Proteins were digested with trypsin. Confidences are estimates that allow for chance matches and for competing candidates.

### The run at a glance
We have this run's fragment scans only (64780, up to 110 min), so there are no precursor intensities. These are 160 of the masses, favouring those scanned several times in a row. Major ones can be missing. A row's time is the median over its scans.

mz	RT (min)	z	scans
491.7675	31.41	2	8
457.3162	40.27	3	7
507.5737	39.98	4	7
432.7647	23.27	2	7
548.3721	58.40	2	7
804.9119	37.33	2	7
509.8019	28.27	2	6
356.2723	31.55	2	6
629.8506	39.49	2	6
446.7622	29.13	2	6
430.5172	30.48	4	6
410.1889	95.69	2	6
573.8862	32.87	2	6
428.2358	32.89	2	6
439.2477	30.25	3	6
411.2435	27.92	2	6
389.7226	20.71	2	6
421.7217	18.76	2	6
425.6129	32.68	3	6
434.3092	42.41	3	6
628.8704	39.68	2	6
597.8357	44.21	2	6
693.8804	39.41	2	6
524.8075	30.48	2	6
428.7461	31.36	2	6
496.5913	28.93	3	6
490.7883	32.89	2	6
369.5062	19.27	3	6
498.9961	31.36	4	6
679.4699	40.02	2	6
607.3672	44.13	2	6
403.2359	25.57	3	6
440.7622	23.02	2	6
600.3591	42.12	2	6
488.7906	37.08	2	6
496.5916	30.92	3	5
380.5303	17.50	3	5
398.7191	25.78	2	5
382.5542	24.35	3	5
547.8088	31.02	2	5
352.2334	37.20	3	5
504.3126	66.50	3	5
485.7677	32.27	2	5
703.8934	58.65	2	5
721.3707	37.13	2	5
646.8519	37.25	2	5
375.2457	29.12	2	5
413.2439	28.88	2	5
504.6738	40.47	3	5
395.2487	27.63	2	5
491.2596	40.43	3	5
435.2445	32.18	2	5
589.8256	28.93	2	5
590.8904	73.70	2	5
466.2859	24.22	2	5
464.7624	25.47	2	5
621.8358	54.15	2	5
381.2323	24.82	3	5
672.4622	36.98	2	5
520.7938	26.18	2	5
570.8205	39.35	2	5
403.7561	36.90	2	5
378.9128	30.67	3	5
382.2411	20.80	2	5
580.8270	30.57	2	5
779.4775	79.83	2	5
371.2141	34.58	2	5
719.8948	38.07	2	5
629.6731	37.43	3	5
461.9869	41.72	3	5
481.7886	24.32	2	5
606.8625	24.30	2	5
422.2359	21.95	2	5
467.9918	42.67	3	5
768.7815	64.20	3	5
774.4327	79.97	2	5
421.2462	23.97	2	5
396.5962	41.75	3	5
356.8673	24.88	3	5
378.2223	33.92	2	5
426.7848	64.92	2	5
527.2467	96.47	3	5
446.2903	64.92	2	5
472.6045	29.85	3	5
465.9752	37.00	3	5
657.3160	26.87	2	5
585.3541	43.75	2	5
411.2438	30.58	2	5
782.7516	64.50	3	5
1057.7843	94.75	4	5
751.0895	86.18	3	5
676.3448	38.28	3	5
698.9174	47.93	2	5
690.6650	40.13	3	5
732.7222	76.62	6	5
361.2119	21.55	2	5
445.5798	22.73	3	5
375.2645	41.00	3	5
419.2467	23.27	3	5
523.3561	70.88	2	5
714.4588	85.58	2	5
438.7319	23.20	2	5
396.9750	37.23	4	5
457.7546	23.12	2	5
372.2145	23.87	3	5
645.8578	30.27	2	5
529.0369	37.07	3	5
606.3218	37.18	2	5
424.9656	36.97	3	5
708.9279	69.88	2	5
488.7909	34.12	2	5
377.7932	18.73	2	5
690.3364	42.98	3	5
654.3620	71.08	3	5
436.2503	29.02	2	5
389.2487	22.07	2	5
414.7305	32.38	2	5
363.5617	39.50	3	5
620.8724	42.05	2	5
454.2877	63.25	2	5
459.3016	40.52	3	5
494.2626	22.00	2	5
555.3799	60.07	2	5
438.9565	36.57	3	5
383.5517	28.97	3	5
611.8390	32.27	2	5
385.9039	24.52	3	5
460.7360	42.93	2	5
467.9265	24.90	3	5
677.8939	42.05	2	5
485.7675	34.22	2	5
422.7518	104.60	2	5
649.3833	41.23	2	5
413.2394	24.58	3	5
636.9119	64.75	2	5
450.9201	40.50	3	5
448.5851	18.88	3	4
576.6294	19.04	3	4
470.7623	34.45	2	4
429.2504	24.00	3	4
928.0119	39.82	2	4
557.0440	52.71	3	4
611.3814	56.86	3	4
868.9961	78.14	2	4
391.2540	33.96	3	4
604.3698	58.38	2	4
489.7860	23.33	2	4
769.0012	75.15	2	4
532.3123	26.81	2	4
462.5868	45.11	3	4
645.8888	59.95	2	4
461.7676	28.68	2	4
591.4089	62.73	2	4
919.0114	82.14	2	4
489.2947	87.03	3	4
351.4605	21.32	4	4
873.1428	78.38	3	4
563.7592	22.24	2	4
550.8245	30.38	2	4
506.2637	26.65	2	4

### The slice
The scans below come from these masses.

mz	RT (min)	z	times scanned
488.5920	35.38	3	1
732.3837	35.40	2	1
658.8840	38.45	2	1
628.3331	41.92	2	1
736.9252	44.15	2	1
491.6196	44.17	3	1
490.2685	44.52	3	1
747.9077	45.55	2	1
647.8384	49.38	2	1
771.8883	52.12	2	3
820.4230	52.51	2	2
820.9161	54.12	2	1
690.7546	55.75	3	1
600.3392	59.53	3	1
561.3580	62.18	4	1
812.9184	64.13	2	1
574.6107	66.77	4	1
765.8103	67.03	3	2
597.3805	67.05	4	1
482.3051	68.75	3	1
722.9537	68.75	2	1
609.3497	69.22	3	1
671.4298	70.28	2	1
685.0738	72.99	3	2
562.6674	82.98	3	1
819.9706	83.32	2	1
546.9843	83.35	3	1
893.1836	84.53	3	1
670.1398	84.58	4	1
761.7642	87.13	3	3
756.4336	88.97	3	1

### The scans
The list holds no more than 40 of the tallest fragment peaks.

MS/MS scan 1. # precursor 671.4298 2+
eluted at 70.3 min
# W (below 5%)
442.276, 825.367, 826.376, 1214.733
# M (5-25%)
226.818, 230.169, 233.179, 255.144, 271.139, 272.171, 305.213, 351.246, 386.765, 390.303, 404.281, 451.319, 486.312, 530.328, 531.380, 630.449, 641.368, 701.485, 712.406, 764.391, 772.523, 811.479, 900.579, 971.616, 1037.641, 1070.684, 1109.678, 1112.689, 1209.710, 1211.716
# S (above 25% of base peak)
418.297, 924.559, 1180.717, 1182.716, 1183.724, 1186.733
First choice: [+304.2071]-LLVAAQAVPR 99%
Peak assignments: 272.171 is y2 | 442.276 is y4 | 641.368 is y6 | 712.406 is y7 | 811.479 is y8 | 924.559 is y9 | 418.297 is b1 | 531.380 is b2 | 630.449 is b3 | 701.485 is b4 | 772.523 is b5 | 900.579 is b6 | 971.616 is b7 | 1070.684 is b8 | 255.144 is y2-NH3 | 390.303 is a1 | 271.139 is internal-AAQ | 305.213 is intact tag

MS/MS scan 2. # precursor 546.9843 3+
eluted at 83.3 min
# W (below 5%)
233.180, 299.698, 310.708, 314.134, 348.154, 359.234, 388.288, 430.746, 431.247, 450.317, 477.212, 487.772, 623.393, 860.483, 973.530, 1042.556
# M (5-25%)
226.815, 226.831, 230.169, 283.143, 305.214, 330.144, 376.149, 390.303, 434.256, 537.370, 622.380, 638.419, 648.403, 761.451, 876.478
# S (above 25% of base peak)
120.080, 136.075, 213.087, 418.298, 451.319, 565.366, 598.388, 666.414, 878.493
First choice: [+304.2071]-IFTPDYFK[+304.2071] 99%
Peak assignments: 451.319 is y1 | 598.388 is y2 | 299.698 is y2++ | 761.451 is y3 | 876.478 is y4 | 973.530 is y5 | 418.298 is b1 | 565.366 is b2 | 666.414 is b3 | 878.493 is b5 | 648.403 is b3-H2O | 860.483 is b5-H2O | 390.303 is a1 | 537.370 is a2 | 638.419 is a3 | 213.087 is internal-PD | 314.134 is internal-TPD | 376.149 is internal-PDY | 120.080 is F immonium | 136.075 is Y immonium | 305.214 is intact tag

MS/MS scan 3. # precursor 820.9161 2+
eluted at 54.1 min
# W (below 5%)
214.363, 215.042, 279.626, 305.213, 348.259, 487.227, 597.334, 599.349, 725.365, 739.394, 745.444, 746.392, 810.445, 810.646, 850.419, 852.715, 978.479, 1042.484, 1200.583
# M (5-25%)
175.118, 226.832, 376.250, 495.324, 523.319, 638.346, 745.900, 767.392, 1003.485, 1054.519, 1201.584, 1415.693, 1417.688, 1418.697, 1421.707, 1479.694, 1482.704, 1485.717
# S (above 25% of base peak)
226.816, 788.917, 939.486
First choice: [+304.2071]-AFN[+0.9840]EM[+15.9949]QPIVDR 99%
Peak assignments: 175.118 is y1 | 599.349 is y5 | 1003.485 is y8 | 376.250 is b1 | 523.319 is b2 | 638.346 is b3 | 767.392 is b4 | 1042.484 is b6 | 810.445 is y7-CH4SO | 939.486 is y8-CH4SO | 1054.519 is y9-CH4SO | 1201.584 is y10-CH4SO | 850.419 is b5-CH4SO | 978.479 is b6-CH4SO | 348.259 is a1 | 495.324 is a2 | 739.394 is a4 | 788.917 is prec-CH4SO++ | 305.213 is intact tag

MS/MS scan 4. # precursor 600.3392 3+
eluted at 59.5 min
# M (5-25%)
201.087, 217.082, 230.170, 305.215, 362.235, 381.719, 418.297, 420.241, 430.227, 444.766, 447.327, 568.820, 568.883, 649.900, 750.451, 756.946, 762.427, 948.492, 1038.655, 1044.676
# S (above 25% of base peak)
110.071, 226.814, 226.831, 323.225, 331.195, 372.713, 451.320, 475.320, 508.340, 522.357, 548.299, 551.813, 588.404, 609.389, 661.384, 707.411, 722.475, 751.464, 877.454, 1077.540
First choice: [+304.2071]-DAGLTDAELSAK[+304.2071] 99%
Peak assignments: 451.320 is y1 | 522.357 is y2 | 609.389 is y3 | 722.475 is y4 | 420.241 is b1 | 548.299 is b3 | 661.384 is b4 | 762.427 is b5 | 877.454 is b6 | 948.492 is b7 | 1077.540 is b8 | 201.087 is internal-AE | 217.082 is internal-TD | 305.215 is intact tag

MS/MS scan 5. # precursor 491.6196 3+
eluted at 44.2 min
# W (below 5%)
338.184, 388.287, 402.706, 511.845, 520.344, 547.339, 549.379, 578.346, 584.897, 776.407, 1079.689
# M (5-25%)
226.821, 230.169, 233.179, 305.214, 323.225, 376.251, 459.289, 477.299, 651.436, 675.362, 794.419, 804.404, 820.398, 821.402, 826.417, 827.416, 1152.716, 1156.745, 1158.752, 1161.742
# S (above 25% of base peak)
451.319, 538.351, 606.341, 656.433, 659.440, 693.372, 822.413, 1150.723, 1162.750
First choice: [+304.2071]-ATESEISK[+304.2071] 99%
Peak assignments: 451.319 is y1 | 538.351 is y2 | 651.436 is y3 | 376.251 is b1 | 477.299 is b2 | 606.341 is b3 | 693.372 is b4 | 822.413 is b5 | 520.344 is y2-H2O | 459.289 is b2-H2O | 675.362 is b4-H2O | 804.404 is b5-H2O | 578.346 is a3 | 794.419 is a5 | 305.214 is intact tag

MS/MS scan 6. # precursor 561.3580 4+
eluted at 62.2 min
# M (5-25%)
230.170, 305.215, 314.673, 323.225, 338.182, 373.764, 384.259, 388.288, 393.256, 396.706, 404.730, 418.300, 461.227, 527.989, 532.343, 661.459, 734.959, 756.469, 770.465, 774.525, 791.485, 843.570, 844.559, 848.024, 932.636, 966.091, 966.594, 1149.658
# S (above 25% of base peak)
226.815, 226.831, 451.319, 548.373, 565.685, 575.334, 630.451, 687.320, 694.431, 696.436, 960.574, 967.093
First choice: [+304.2071]-RTLVPYDK[+304.2071]IPK[+304.2071] 99%
Peak assignments: 451.319 is y1 | 548.373 is y2 | 661.459 is y3 | 734.959 is y7++ | 774.525 is b4 | 1149.658 is b7 | 575.334 is b7++ | 791.485 is b8++ | 527.989 is b8+++ | 848.024 is b9++ | 565.685 is b9+++ | 305.215 is intact tag

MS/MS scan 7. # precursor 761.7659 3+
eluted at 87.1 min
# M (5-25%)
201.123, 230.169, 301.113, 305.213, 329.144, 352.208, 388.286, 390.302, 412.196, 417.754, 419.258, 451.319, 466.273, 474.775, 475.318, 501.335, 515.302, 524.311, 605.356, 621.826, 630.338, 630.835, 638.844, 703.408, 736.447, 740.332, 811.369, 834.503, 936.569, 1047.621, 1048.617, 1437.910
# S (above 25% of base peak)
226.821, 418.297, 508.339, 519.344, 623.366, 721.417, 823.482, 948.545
First choice: [+304.2071]-LTW[+15.9949]LNVNDALSIDGK[+304.2071] 90%
Peak assignments: 451.319 is y1 | 508.339 is y2 | 623.366 is y3 | 736.447 is y4 | 823.482 is y5 | 936.569 is y6 | 418.297 is b1 | 519.344 is b2 | 721.417 is b3 | 834.503 is b4 | 948.545 is b5 | 1047.621 is b6 | 605.356 is y3-H2O | 501.335 is b2-H2O | 703.408 is b3-H2O | 390.302 is a1 | 201.123 is internal-LS | 301.113 is internal-NDA | 329.144 is internal-VND | 305.213 is intact tag | 1048.617 is b6 isotope

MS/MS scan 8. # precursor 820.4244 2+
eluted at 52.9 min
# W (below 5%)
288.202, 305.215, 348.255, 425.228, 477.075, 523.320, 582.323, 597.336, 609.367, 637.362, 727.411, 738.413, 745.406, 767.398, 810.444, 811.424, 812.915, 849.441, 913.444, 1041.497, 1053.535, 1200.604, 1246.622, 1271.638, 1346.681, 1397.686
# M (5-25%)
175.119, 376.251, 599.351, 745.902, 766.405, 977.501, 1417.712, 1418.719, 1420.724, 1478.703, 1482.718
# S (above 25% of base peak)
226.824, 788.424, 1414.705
Relative to scan 3, the neutral mass is about 0.98 Da lighter. The peaks in common include that scan's b1, b2, y1 and y5. Moved by the same mass: that scan's b3 to 637.362, b4 to 766.405, b6 to 1041.497.
First choice: [+304.2071]-AFNEM[+15.9949]QPIVDR 99%
Peak assignments: 175.119 is y1 | 599.351 is y5 | 727.411 is y6 | 376.251 is b1 | 523.320 is b2 | 637.362 is b3 | 766.405 is b4 | 913.444 is b5 | 1041.497 is b6 | 582.323 is y5-NH3 | 810.444 is y7-CH4SO | 1053.535 is y9-CH4SO | 1200.604 is y10-CH4SO | 849.441 is b5-CH4SO | 977.501 is b6-CH4SO | 348.255 is a1 | 609.367 is a3 | 738.413 is a4 | 788.424 is prec-CH4SO++ | 811.424 is prec-H2O++ | 305.215 is intact tag

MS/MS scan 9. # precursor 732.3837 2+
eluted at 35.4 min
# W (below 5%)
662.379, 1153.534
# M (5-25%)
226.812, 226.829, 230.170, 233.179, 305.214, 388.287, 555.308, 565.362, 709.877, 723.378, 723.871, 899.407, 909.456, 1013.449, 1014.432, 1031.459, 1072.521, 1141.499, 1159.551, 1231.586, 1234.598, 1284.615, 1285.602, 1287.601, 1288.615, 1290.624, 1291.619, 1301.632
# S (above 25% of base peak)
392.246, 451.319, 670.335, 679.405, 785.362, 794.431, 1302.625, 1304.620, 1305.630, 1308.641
First choice: [+304.2071]-SYDDNNK[+304.2071] 99%
Peak assignments: 451.319 is y1 | 565.362 is y2 | 679.405 is y3 | 794.431 is y4 | 909.456 is y5 | 1072.521 is y6 | 392.246 is b1 | 555.308 is b2 | 670.335 is b3 | 785.362 is b4 | 899.407 is b5 | 1013.449 is b6 | 662.379 is y3-NH3 | 723.378 is prec-H2O++ | 723.871 is prec-NH3++ | 305.214 is intact tag

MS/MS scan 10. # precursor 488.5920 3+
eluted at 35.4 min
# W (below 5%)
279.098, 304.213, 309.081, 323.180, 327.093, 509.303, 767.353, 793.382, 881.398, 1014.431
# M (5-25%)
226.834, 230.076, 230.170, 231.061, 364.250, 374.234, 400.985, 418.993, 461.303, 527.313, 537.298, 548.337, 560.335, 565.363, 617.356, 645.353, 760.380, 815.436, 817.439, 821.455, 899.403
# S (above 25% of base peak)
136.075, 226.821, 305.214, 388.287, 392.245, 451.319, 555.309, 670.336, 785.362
The same neutral mass as scan 9, at another charge and at about the same time. Shared peaks include that scan's b1, b2, b3, b4, b5, y1 and y2.
First choice: [+304.2071]-SYDDNNK[+304.2071] 99%
Peak assignments: 451.319 is y1 | 565.363 is y2 | 392.245 is b1 | 555.309 is b2 | 670.336 is b3 | 785.362 is b4 | 899.403 is b5 | 548.337 is y2-NH3 | 537.298 is b2-H2O | 767.353 is b4-H2O | 881.398 is b5-H2O | 364.250 is a1 | 527.313 is a2 | 230.076 is internal-DN | 231.061 is internal-DD | 279.098 is internal-YD | 136.075 is Y immonium | 305.214 is intact tag

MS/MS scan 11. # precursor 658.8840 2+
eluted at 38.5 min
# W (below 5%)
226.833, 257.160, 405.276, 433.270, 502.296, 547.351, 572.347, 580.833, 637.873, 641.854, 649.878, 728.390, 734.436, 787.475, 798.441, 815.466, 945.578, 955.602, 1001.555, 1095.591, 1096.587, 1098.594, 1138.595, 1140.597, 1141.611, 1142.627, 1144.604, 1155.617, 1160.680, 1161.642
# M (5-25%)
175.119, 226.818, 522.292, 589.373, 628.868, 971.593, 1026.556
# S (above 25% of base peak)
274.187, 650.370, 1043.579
First choice: [+304.2071]-QRPELDVR 90%
Peak assignments: 175.119 is y1 | 274.187 is y2 | 502.296 is y4 | 728.390 is y6 | 433.270 is b1 | 589.373 is b2 | 815.466 is b4 | 1043.579 is b6 | 522.292 is b6++ | 1142.627 is b7 | 257.160 is y2-NH3 | 572.347 is b2-NH3 | 798.441 is b4-NH3 | 1026.556 is b6-NH3 | 405.276 is a1 | 787.475 is a4 | 649.878 is prec-H2O++ | 650.370 is prec-NH3++

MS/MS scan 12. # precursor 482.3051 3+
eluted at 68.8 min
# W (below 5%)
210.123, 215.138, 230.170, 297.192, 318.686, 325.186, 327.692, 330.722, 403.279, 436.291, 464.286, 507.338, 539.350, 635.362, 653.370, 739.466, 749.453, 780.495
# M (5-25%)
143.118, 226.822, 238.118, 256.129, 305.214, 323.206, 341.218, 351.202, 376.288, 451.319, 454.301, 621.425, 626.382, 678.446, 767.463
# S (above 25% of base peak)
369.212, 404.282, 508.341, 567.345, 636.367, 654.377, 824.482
First choice: [+304.2071]-VYSIGIGK[+304.2071] 99%
Peak assignments: 451.319 is y1 | 508.341 is y2 | 621.425 is y3 | 678.446 is y4 | 404.282 is b1 | 567.345 is b2 | 654.377 is b3 | 767.463 is b4 | 824.482 is b5 | 636.367 is b3-H2O | 749.453 is b4-H2O | 376.288 is a1 | 539.350 is a2 | 626.382 is a3 | 739.466 is a4 | 341.218 is internal-IGIG | 305.214 is intact tag

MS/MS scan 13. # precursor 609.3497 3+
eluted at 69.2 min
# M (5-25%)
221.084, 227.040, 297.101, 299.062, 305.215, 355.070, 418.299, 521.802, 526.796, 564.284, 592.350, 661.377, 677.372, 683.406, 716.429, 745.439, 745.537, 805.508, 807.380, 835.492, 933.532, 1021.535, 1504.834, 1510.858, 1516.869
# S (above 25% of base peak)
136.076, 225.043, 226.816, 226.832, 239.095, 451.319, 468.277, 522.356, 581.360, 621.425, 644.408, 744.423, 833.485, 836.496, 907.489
First choice: [+304.2071]-YLYYNPSVAK[+304.2071] 99%
Peak assignments: 451.319 is y1 | 522.356 is y2 | 621.425 is y3 | 805.508 is y5 | 468.277 is b1 | 581.360 is b2 | 744.423 is b3 | 907.489 is b4 | 1021.535 is b5 | 716.429 is a3 | 136.076 is Y immonium | 305.215 is intact tag

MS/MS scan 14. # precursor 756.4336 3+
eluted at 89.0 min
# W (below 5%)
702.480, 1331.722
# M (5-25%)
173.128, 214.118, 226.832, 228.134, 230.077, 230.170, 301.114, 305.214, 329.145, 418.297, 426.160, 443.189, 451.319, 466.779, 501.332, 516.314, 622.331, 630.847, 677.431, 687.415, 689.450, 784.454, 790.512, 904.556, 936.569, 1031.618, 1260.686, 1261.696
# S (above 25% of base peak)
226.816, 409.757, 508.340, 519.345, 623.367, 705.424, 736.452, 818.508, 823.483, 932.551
Relative to scan 7, the neutral mass is about 16.00 Da lighter. The peaks in common include scan 7's b1, b2, y1, y2, y3, y4, y5 and y6. Shifted by that mass: scan 7's b3 to 705.424, b4 to 818.508, b5 to 932.551, b6 to 1031.618.
First choice: [+304.2071]-LTWLNVNDALSIDGK[+304.2071] 99%
Peak assignments: 451.319 is y1 | 508.340 is y2 | 623.367 is y3 | 736.452 is y4 | 823.483 is y5 | 936.569 is y6 | 418.297 is b1 | 519.345 is b2 | 705.424 is b3 | 818.508 is b4 | 932.551 is b5 | 1031.618 is b6 | 1260.686 is b8 | 1331.722 is b9 | 501.332 is b2-H2O | 687.415 is b3-H2O | 677.431 is a3 | 790.512 is a4 | 904.556 is a5 | 214.118 is internal-NV | 228.134 is internal-LN | 230.077 is internal-ND | 301.114 is internal-NDA | 329.145 is internal-VND | 443.189 is internal-NVND | 305.214 is intact tag | 1261.696 is b8 isotope

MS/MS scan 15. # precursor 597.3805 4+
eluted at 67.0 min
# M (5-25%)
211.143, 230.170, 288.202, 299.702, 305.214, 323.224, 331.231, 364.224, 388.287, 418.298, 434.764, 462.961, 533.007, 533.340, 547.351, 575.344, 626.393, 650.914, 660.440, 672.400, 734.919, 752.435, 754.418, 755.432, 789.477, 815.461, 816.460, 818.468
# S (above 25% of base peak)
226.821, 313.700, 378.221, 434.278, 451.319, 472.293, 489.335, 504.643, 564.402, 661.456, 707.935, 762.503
First choice: [+304.2071]-IAHEIK[+304.2071]NPLTPIK[+304.2071] 99%
Peak assignments: 451.319 is y1 | 564.402 is y2 | 661.456 is y3 | 331.231 is y3++ | 762.503 is y4 | 418.298 is b1 | 489.335 is b2 | 626.393 is b3 | 313.700 is b3++ | 755.432 is b4 | 378.221 is b4++ | 434.764 is b5++ | 650.914 is b6++ | 434.278 is b6+++ | 707.935 is b7++ | 472.293 is b7+++ | 504.643 is b8+++ | 211.143 is internal-PL | 547.351 is internal-K[+304.2071]N | 660.440 is internal-IK[+304.2071]N | 789.477 is internal-EIK[+304.2071]N | 305.214 is intact tag

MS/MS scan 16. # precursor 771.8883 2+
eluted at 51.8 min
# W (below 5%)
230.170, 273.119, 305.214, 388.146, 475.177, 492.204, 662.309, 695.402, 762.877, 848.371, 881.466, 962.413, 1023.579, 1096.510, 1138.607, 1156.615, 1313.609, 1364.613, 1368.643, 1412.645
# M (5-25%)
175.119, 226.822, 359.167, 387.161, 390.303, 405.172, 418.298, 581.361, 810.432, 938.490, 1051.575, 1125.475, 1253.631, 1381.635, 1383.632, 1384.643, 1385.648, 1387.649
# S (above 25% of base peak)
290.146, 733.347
First choice: [+304.2071]-LYNDAGISN[+0.9840]DR 99%
Peak assignments: 175.119 is y1 | 290.146 is y2 | 405.172 is y3 | 492.204 is y4 | 662.309 is y6 | 733.347 is y7 | 848.371 is y8 | 962.413 is y9 | 1125.475 is y10 | 418.298 is b1 | 581.361 is b2 | 695.402 is b3 | 810.432 is b4 | 881.466 is b5 | 938.490 is b6 | 1051.575 is b7 | 1138.607 is b8 | 1253.631 is b9 | 273.119 is y2-NH3 | 387.161 is y3-H2O | 388.146 is y3-NH3 | 475.177 is y4-NH3 | 390.303 is a1 | 1023.579 is a7 | 762.877 is prec-H2O++ | 305.214 is intact tag

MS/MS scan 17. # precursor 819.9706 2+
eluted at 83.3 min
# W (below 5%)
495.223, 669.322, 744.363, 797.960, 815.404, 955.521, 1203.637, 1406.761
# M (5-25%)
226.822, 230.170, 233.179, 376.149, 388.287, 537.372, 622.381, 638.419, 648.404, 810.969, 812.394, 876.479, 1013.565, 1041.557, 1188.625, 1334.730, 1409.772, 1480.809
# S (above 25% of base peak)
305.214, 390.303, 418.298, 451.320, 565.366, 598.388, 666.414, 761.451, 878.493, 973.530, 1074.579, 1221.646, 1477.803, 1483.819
The same neutral mass as scan 2, in a different charge state and at about the same time. Recurring here: scan 2's b2, b3, b5, y1, y2, y3, y4 and y5.
First choice: [+304.2071]-IFTPDYFK[+304.2071] 99%
Peak assignments: 451.320 is y1 | 598.388 is y2 | 761.451 is y3 | 876.479 is y4 | 973.530 is y5 | 1074.579 is y6 | 1221.646 is y7 | 418.298 is b1 | 565.366 is b2 | 666.414 is b3 | 878.493 is b5 | 1041.557 is b6 | 1188.625 is b7 | 955.521 is y5-H2O | 1203.637 is y7-H2O | 648.404 is b3-H2O | 390.303 is a1 | 537.372 is a2 | 638.419 is a3 | 1013.565 is a6 | 810.969 is prec-H2O++ | 376.149 is internal-PDY | 305.214 is intact tag

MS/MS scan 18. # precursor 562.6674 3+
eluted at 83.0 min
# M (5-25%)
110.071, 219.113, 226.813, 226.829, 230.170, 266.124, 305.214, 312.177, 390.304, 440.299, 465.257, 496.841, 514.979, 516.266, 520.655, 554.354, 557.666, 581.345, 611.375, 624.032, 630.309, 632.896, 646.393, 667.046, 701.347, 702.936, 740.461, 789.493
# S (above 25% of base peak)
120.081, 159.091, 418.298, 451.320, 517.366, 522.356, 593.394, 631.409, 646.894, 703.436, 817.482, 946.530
First choice: [+304.2071]-LVNWEFAAK[+304.2071] 99%
Peak assignments: 451.320 is y1 | 522.356 is y2 | 593.394 is y3 | 740.461 is y4 | 418.298 is b1 | 517.366 is b2 | 631.409 is b3 | 817.482 is b4 | 946.530 is b5 | 390.304 is a1 | 789.493 is a4 | 219.113 is internal-FA | 120.081 is F immonium | 159.091 is W immonium | 305.214 is intact tag

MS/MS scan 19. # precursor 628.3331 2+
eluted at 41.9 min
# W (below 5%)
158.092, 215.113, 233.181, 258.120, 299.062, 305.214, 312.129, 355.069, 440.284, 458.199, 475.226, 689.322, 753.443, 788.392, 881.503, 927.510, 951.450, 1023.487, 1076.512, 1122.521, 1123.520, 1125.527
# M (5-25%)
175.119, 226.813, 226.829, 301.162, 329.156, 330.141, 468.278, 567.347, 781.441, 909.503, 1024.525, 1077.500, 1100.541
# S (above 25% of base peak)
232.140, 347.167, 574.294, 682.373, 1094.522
First choice: [+304.2071]-YVDVQN[+0.9840]GR 99%
Peak assignments: 175.119 is y1 | 232.140 is y2 | 347.167 is y3 | 475.226 is y4 | 574.294 is y5 | 689.322 is y6 | 788.392 is y7 | 468.278 is b1 | 567.347 is b2 | 682.373 is b3 | 781.441 is b4 | 909.503 is b5 | 1024.525 is b6 | 158.092 is y1-NH3 | 215.113 is y2-NH3 | 329.156 is y3-H2O | 330.141 is y3-NH3 | 458.199 is y4-NH3 | 440.284 is a1 | 753.443 is a4 | 881.503 is a5 | 305.214 is intact tag

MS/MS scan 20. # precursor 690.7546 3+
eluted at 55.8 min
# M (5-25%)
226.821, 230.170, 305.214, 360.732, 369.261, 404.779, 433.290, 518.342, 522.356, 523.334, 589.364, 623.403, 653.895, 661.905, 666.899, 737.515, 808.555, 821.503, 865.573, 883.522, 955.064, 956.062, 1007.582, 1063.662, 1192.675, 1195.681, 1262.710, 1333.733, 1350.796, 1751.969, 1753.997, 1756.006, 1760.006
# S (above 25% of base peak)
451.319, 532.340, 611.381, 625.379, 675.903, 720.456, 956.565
First choice: [+304.2071]-K[+304.2071]AGPTWTPTAK[+304.2071] 99%
Peak assignments: 451.319 is y1 | 522.356 is y2 | 623.403 is y3 | 720.456 is y4 | 360.732 is y4++ | 821.503 is y5 | 1007.582 is y6 | 1262.710 is y9 | 1333.733 is y10 | 737.515 is b1 | 369.261 is b1++ | 808.555 is b2 | 404.779 is b2++ | 865.573 is b3 | 433.290 is b3++ | 532.340 is b5++ | 625.379 is b6++ | 1350.796 is b7 | 675.903 is b7++ | 523.334 is b5-H2O++ | 666.899 is b7-H2O++ | 305.214 is intact tag

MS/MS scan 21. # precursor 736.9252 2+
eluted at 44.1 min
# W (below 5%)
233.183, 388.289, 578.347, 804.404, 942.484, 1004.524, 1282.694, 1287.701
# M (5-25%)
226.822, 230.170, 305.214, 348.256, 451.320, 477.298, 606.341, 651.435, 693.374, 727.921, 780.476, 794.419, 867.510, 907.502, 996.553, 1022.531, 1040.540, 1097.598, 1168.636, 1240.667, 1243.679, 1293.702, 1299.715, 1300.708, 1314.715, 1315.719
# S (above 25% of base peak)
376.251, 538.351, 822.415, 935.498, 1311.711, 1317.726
The same neutral mass as scan 5, at another charge and at about the same time. Recurring here: that scan's b1, b2, b3, b4, b5, y1, y2 and y3.
First choice: [+304.2071]-ATESEISK[+304.2071] 99%
Peak assignments: 451.320 is y1 | 538.351 is y2 | 651.435 is y3 | 780.476 is y4 | 867.510 is y5 | 996.553 is y6 | 1097.598 is y7 | 376.251 is b1 | 477.298 is b2 | 606.341 is b3 | 693.374 is b4 | 822.415 is b5 | 935.498 is b6 | 1022.531 is b7 | 804.404 is b5-H2O | 1004.524 is b7-H2O | 348.256 is a1 | 578.347 is a3 | 794.419 is a5 | 907.502 is a6 | 727.921 is prec-H2O++ | 305.214 is intact tag

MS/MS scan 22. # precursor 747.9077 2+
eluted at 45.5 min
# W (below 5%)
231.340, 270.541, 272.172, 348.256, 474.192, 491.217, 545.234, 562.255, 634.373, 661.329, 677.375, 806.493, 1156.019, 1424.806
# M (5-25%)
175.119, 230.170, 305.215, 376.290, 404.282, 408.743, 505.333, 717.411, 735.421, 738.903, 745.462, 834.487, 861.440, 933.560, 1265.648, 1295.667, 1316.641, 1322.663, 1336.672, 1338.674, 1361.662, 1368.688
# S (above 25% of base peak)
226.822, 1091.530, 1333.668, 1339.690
First choice: [+304.2071]-VTETVVANSDR 99%
Peak assignments: 175.119 is y1 | 491.217 is y4 | 562.255 is y5 | 661.329 is y6 | 861.440 is y8 | 1091.530 is y10 | 404.282 is b1 | 505.333 is b2 | 634.373 is b3 | 735.421 is b4 | 834.487 is b5 | 933.560 is b6 | 474.192 is y4-NH3 | 545.234 is y5-NH3 | 717.411 is b4-H2O | 376.290 is a1 | 806.493 is a5 | 738.903 is prec-H2O++ | 305.215 is intact tag

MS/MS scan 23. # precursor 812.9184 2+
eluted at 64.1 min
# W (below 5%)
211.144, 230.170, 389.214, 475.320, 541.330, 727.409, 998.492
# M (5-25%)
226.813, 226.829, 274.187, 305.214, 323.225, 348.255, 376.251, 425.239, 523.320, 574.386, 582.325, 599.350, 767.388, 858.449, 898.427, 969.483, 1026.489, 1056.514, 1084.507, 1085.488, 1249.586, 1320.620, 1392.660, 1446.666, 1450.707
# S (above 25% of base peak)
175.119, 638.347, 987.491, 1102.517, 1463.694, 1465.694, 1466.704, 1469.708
Against scan 3, this peptide measures about 16.00 Da lighter. Shared peaks include scan 3's b1, b2, b3, b4, y1 and y5. Shifted by that mass: that scan's b6 to 1026.489, y8 to 987.491.
First choice: [+304.2071]-AFN[+0.9840]EMQPIVDR 99%
Peak assignments: 175.119 is y1 | 389.214 is y3 | 599.350 is y5 | 727.409 is y6 | 858.449 is y7 | 987.491 is y8 | 1102.517 is y9 | 1249.586 is y10 | 376.251 is b1 | 523.320 is b2 | 638.347 is b3 | 767.388 is b4 | 898.427 is b5 | 1026.489 is b6 | 1450.707 is b10 | 582.325 is y5-NH3 | 969.483 is y8-H2O | 1084.507 is y9-H2O | 1085.488 is y9-NH3 | 348.255 is a1 | 998.492 is a6 | 211.144 is internal-PI | 425.239 is internal-PIVD | 305.214 is intact tag

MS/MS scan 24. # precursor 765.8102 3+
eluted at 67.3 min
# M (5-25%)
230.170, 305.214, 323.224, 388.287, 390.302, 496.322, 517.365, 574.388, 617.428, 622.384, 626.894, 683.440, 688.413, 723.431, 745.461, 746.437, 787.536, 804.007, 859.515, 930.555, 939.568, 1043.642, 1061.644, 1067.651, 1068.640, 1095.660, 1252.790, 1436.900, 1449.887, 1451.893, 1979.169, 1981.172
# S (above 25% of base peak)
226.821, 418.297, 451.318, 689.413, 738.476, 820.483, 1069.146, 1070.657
First choice: [+304.2071]-IVGDGIAIK[+304.2071]PTGNK[+304.2071] 99%
Peak assignments: 451.318 is y1 | 622.384 is y3 | 723.431 is y4 | 820.483 is y5 | 1252.790 is y6 | 626.894 is y6++ | 683.440 is y7++ | 1436.900 is y8 | 804.007 is y10++ | 939.568 is y13++ | 418.297 is b1 | 517.365 is b2 | 574.388 is b3 | 689.413 is b4 | 746.437 is b5 | 859.515 is b6 | 930.555 is b7 | 1043.642 is b8 | 738.476 is b9++ | 390.302 is a1 | 617.428 is internal-AIK[+304.2071] | 305.214 is intact tag

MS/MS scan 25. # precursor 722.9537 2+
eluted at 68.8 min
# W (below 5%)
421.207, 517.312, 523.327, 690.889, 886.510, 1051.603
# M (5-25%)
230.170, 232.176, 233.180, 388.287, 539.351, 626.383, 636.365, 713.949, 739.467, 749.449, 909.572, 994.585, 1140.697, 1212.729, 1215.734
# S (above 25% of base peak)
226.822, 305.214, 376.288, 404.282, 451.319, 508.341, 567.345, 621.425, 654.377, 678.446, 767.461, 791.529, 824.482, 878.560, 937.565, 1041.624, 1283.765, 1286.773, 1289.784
Same neutral mass as scan 12, in a different charge state and at about the same time. Recurring here: that scan's b2, b3, b4, b5, y1, y2, y3 and y4.
First choice: [+304.2071]-VYSIGIGK[+304.2071] 99%
Peak assignments: 451.319 is y1 | 508.341 is y2 | 621.425 is y3 | 678.446 is y4 | 791.529 is y5 | 878.560 is y6 | 1041.624 is y7 | 404.282 is b1 | 567.345 is b2 | 654.377 is b3 | 767.461 is b4 | 824.482 is b5 | 937.565 is b6 | 994.585 is b7 | 636.365 is b3-H2O | 749.449 is b4-H2O | 376.288 is a1 | 539.351 is a2 | 626.383 is a3 | 739.467 is a4 | 909.572 is a6 | 713.949 is prec-H2O++ | 421.207 is internal-YSIG | 305.214 is intact tag

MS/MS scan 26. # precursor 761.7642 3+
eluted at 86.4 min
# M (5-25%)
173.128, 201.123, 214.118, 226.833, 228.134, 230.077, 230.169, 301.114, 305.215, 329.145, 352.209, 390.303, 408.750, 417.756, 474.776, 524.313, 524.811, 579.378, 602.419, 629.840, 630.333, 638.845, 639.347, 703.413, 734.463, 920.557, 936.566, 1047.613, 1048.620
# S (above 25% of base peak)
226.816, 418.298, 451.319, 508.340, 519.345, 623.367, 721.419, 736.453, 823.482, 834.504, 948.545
The same precursor as scan 7. The peaks in common include scan 7's b5, b6, y1, y2, y3, y4, y5 and y6.
First choice: [+304.2071]-LTW[+15.9949]LNVNDALSIDGK[+304.2071] 90%
Peak assignments: 451.319 is y1 | 508.340 is y2 | 623.367 is y3 | 736.453 is y4 | 823.482 is y5 | 936.566 is y6 | 418.298 is b1 | 519.345 is b2 | 721.419 is b3 | 834.504 is b4 | 948.545 is b5 | 1047.613 is b6 | 703.413 is b3-H2O | 390.303 is a1 | 920.557 is a5 | 173.128 is internal-LS-CO | 201.123 is internal-LS | 214.118 is internal-NV | 228.134 is internal-LN | 230.077 is internal-ND | 301.114 is internal-NDA | 329.145 is internal-VND | 305.215 is intact tag | 1048.620 is b6 isotope

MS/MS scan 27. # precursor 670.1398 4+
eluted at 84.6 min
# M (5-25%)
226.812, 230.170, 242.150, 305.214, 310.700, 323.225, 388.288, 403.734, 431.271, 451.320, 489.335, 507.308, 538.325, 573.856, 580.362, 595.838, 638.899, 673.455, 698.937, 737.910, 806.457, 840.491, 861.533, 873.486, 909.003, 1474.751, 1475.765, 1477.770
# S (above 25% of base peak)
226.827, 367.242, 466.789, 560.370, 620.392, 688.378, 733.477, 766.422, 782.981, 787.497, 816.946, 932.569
First choice: [+304.2071]-TTLLQAITGVNADRLPEEK[+304.2071] 99%
Peak assignments: 451.320 is y1 | 580.362 is y2 | 806.457 is y4 | 403.734 is y4++ | 538.325 is y6++ | 595.838 is y7++ | 688.378 is y9++ | 737.910 is y10++ | 766.422 is y11++ | 816.946 is y12++ | 873.486 is y13++ | 909.003 is y14++ | 507.308 is b2 | 620.392 is b3 | 733.477 is b4 | 861.533 is b5 | 932.569 is b6 | 242.150 is internal-LQ | 367.242 is internal-RLP | 305.214 is intact tag

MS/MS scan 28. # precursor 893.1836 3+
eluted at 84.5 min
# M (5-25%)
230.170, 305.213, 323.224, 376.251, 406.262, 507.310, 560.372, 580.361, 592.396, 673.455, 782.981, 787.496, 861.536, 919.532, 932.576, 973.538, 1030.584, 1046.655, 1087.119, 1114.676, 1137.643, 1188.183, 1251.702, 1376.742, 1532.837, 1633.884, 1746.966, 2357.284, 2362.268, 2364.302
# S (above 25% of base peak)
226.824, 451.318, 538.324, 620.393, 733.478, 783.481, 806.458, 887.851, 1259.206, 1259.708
The same neutral mass as scan 27, at another charge and at about the same time. The peaks in common include scan 27's b3, b4, b5, b6, y1, y2, y4 and y6++.
First choice: [+304.2071]-TTLLQAITGVNADRLPEEK[+304.2071] 99%
Peak assignments: 451.318 is y1 | 580.361 is y2 | 806.458 is y4 | 538.324 is y6++ | 406.262 is b1 | 507.310 is b2 | 620.393 is b3 | 733.478 is b4 | 861.536 is b5 | 932.576 is b6 | 592.396 is a3 | 305.213 is intact tag

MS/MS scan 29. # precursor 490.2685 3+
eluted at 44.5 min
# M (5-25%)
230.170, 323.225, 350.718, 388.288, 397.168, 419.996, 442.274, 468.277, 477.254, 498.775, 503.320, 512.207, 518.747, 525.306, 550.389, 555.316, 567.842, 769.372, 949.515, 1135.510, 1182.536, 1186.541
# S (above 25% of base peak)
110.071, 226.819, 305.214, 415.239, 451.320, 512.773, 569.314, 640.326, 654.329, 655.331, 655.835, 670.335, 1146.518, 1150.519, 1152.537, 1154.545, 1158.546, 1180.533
First choice: [+304.2071]-YGDTGYGK[+304.2071] 95%
Peak assignments: 451.320 is y1 | 415.239 is y5++ | 468.277 is b1 | 640.326 is b3 | 305.214 is intact tag

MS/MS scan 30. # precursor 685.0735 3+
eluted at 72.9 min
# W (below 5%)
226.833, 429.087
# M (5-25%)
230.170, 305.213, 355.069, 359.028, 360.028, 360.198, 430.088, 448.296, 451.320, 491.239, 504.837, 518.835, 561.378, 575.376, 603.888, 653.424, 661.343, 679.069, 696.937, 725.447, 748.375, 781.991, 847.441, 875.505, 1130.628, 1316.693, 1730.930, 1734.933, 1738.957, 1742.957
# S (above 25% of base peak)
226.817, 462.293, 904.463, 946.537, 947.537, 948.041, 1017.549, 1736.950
First choice: [+304.2071]-K[+304.2071]GEILGVSGLMGAGR 99%
Peak assignments: 360.198 is y4 | 491.239 is y5 | 661.343 is y7 | 748.375 is y8 | 847.441 is y9 | 904.463 is y10 | 1017.549 is y11 | 1130.628 is y12 | 1316.693 is y14 | 462.293 is b3++ | 518.835 is b4++ | 575.376 is b5++ | 603.888 is b6++ | 653.424 is b7++ | 696.937 is b8++ | 725.447 is b9++ | 781.991 is b10++ | 679.069 is prec-H2O+++ | 305.213 is intact tag

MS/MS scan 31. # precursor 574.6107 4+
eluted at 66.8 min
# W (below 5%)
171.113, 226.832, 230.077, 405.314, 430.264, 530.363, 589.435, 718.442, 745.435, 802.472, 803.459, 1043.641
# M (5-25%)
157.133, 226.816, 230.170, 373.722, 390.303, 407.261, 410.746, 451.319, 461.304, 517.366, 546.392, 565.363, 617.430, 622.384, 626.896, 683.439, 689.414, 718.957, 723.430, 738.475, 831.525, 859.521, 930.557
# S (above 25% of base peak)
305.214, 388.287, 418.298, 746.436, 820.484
The same neutral mass as scan 24, at another charge. Shared peaks include scan 24's b8, b9++, y1, y3, y4, y5, y6++ and y7++.
First choice: [+304.2071]-IVGDGIAIK[+304.2071]PTGNK[+304.2071] 99%
Peak assignments: 451.319 is y1 | 565.363 is y2 | 622.384 is y3 | 723.430 is y4 | 820.484 is y5 | 410.746 is y5++ | 626.896 is y6++ | 683.439 is y7++ | 718.957 is y8++ | 418.298 is b1 | 517.366 is b2 | 689.414 is b4 | 746.436 is b5 | 859.521 is b6 | 930.557 is b7 | 1043.641 is b8 | 738.475 is b9++ | 802.472 is y5-H2O | 803.459 is y5-NH3 | 390.303 is a1 | 546.392 is a3 | 718.442 is a5 | 831.525 is a6 | 171.113 is internal-GI | 230.077 is internal-GDG | 530.363 is internal-K[+304.2071]P | 617.430 is internal-AIK[+304.2071] | 305.214 is intact tag

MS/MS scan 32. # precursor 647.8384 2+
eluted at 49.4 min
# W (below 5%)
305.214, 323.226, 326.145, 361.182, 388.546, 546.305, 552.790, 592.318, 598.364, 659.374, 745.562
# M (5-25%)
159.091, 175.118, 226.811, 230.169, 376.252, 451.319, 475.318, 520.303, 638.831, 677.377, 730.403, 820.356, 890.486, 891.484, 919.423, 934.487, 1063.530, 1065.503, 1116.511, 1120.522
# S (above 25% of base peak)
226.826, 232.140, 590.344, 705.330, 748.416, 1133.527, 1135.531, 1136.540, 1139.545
First choice: [+304.2071]-AVDSAWEGR 99%
Peak assignments: 175.118 is y1 | 232.140 is y2 | 361.182 is y3 | 705.330 is y6 | 820.356 is y7 | 919.423 is y8 | 376.252 is b1 | 475.318 is b2 | 590.344 is b3 | 677.377 is b4 | 748.416 is b5 | 934.487 is b6 | 1063.530 is b7 | 730.403 is b5-H2O | 638.831 is prec-H2O++ | 159.091 is W immonium | 305.214 is intact tag

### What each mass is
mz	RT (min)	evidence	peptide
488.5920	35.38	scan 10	[+304.2071]-SYDDNNK[+304.2071]
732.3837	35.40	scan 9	[+304.2071]-SYDDNNK[+304.2071]
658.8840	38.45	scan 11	[+304.2071]-QRPELDVR
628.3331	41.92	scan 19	[+304.2071]-YVDVQN[+0.9840]GR
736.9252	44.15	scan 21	[+304.2071]-ATESEISK[+304.2071]
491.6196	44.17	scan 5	[+304.2071]-ATESEISK[+304.2071]
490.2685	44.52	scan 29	[+304.2071]-YGDTGYGK[+304.2071]
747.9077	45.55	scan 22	[+304.2071]-VTETVVANSDR
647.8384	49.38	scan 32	[+304.2071]-AVDSAWEGR
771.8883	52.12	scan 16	[+304.2071]-LYNDAGISN[+0.9840]DR
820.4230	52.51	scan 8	[+304.2071]-AFNEM[+15.9949]QPIVDR
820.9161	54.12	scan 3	[+304.2071]-AFN[+0.9840]EM[+15.9949]QPIVDR
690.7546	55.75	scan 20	[+304.2071]-K[+304.2071]AGPTWTPTAK[+304.2071]
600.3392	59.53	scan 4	[+304.2071]-DAGLTDAELSAK[+304.2071]
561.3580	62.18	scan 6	[+304.2071]-RTLVPYDK[+304.2071]IPK[+304.2071]
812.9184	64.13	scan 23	[+304.2071]-AFN[+0.9840]EMQPIVDR
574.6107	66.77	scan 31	[+304.2071]-IVGDGIAIK[+304.2071]PTGNK[+304.2071]
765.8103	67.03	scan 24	[+304.2071]-IVGDGIAIK[+304.2071]PTGNK[+304.2071]
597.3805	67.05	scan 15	[+304.2071]-IAHEIK[+304.2071]NPLTPIK[+304.2071]
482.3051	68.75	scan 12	[+304.2071]-VYSIGIGK[+304.2071]
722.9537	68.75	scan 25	[+304.2071]-VYSIGIGK[+304.2071]
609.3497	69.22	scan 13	[+304.2071]-YLYYNPSVAK[+304.2071]
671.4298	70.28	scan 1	[+304.2071]-LLVAAQAVPR
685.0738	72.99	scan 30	[+304.2071]-K[+304.2071]GEILGVSGLMGAGR
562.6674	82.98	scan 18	[+304.2071]-LVNWEFAAK[+304.2071]
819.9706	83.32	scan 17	[+304.2071]-IFTPDYFK[+304.2071]
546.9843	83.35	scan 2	[+304.2071]-IFTPDYFK[+304.2071]
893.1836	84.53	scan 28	[+304.2071]-TTLLQAITGVNADRLPEEK[+304.2071]
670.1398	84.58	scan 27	[+304.2071]-TTLLQAITGVNADRLPEEK[+304.2071]
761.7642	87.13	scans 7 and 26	[+304.2071]-LTW[+15.9949]LNVNDALSIDGK[+304.2071]
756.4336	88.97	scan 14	[+304.2071]-LTWLNVNDALSIDGK[+304.2071]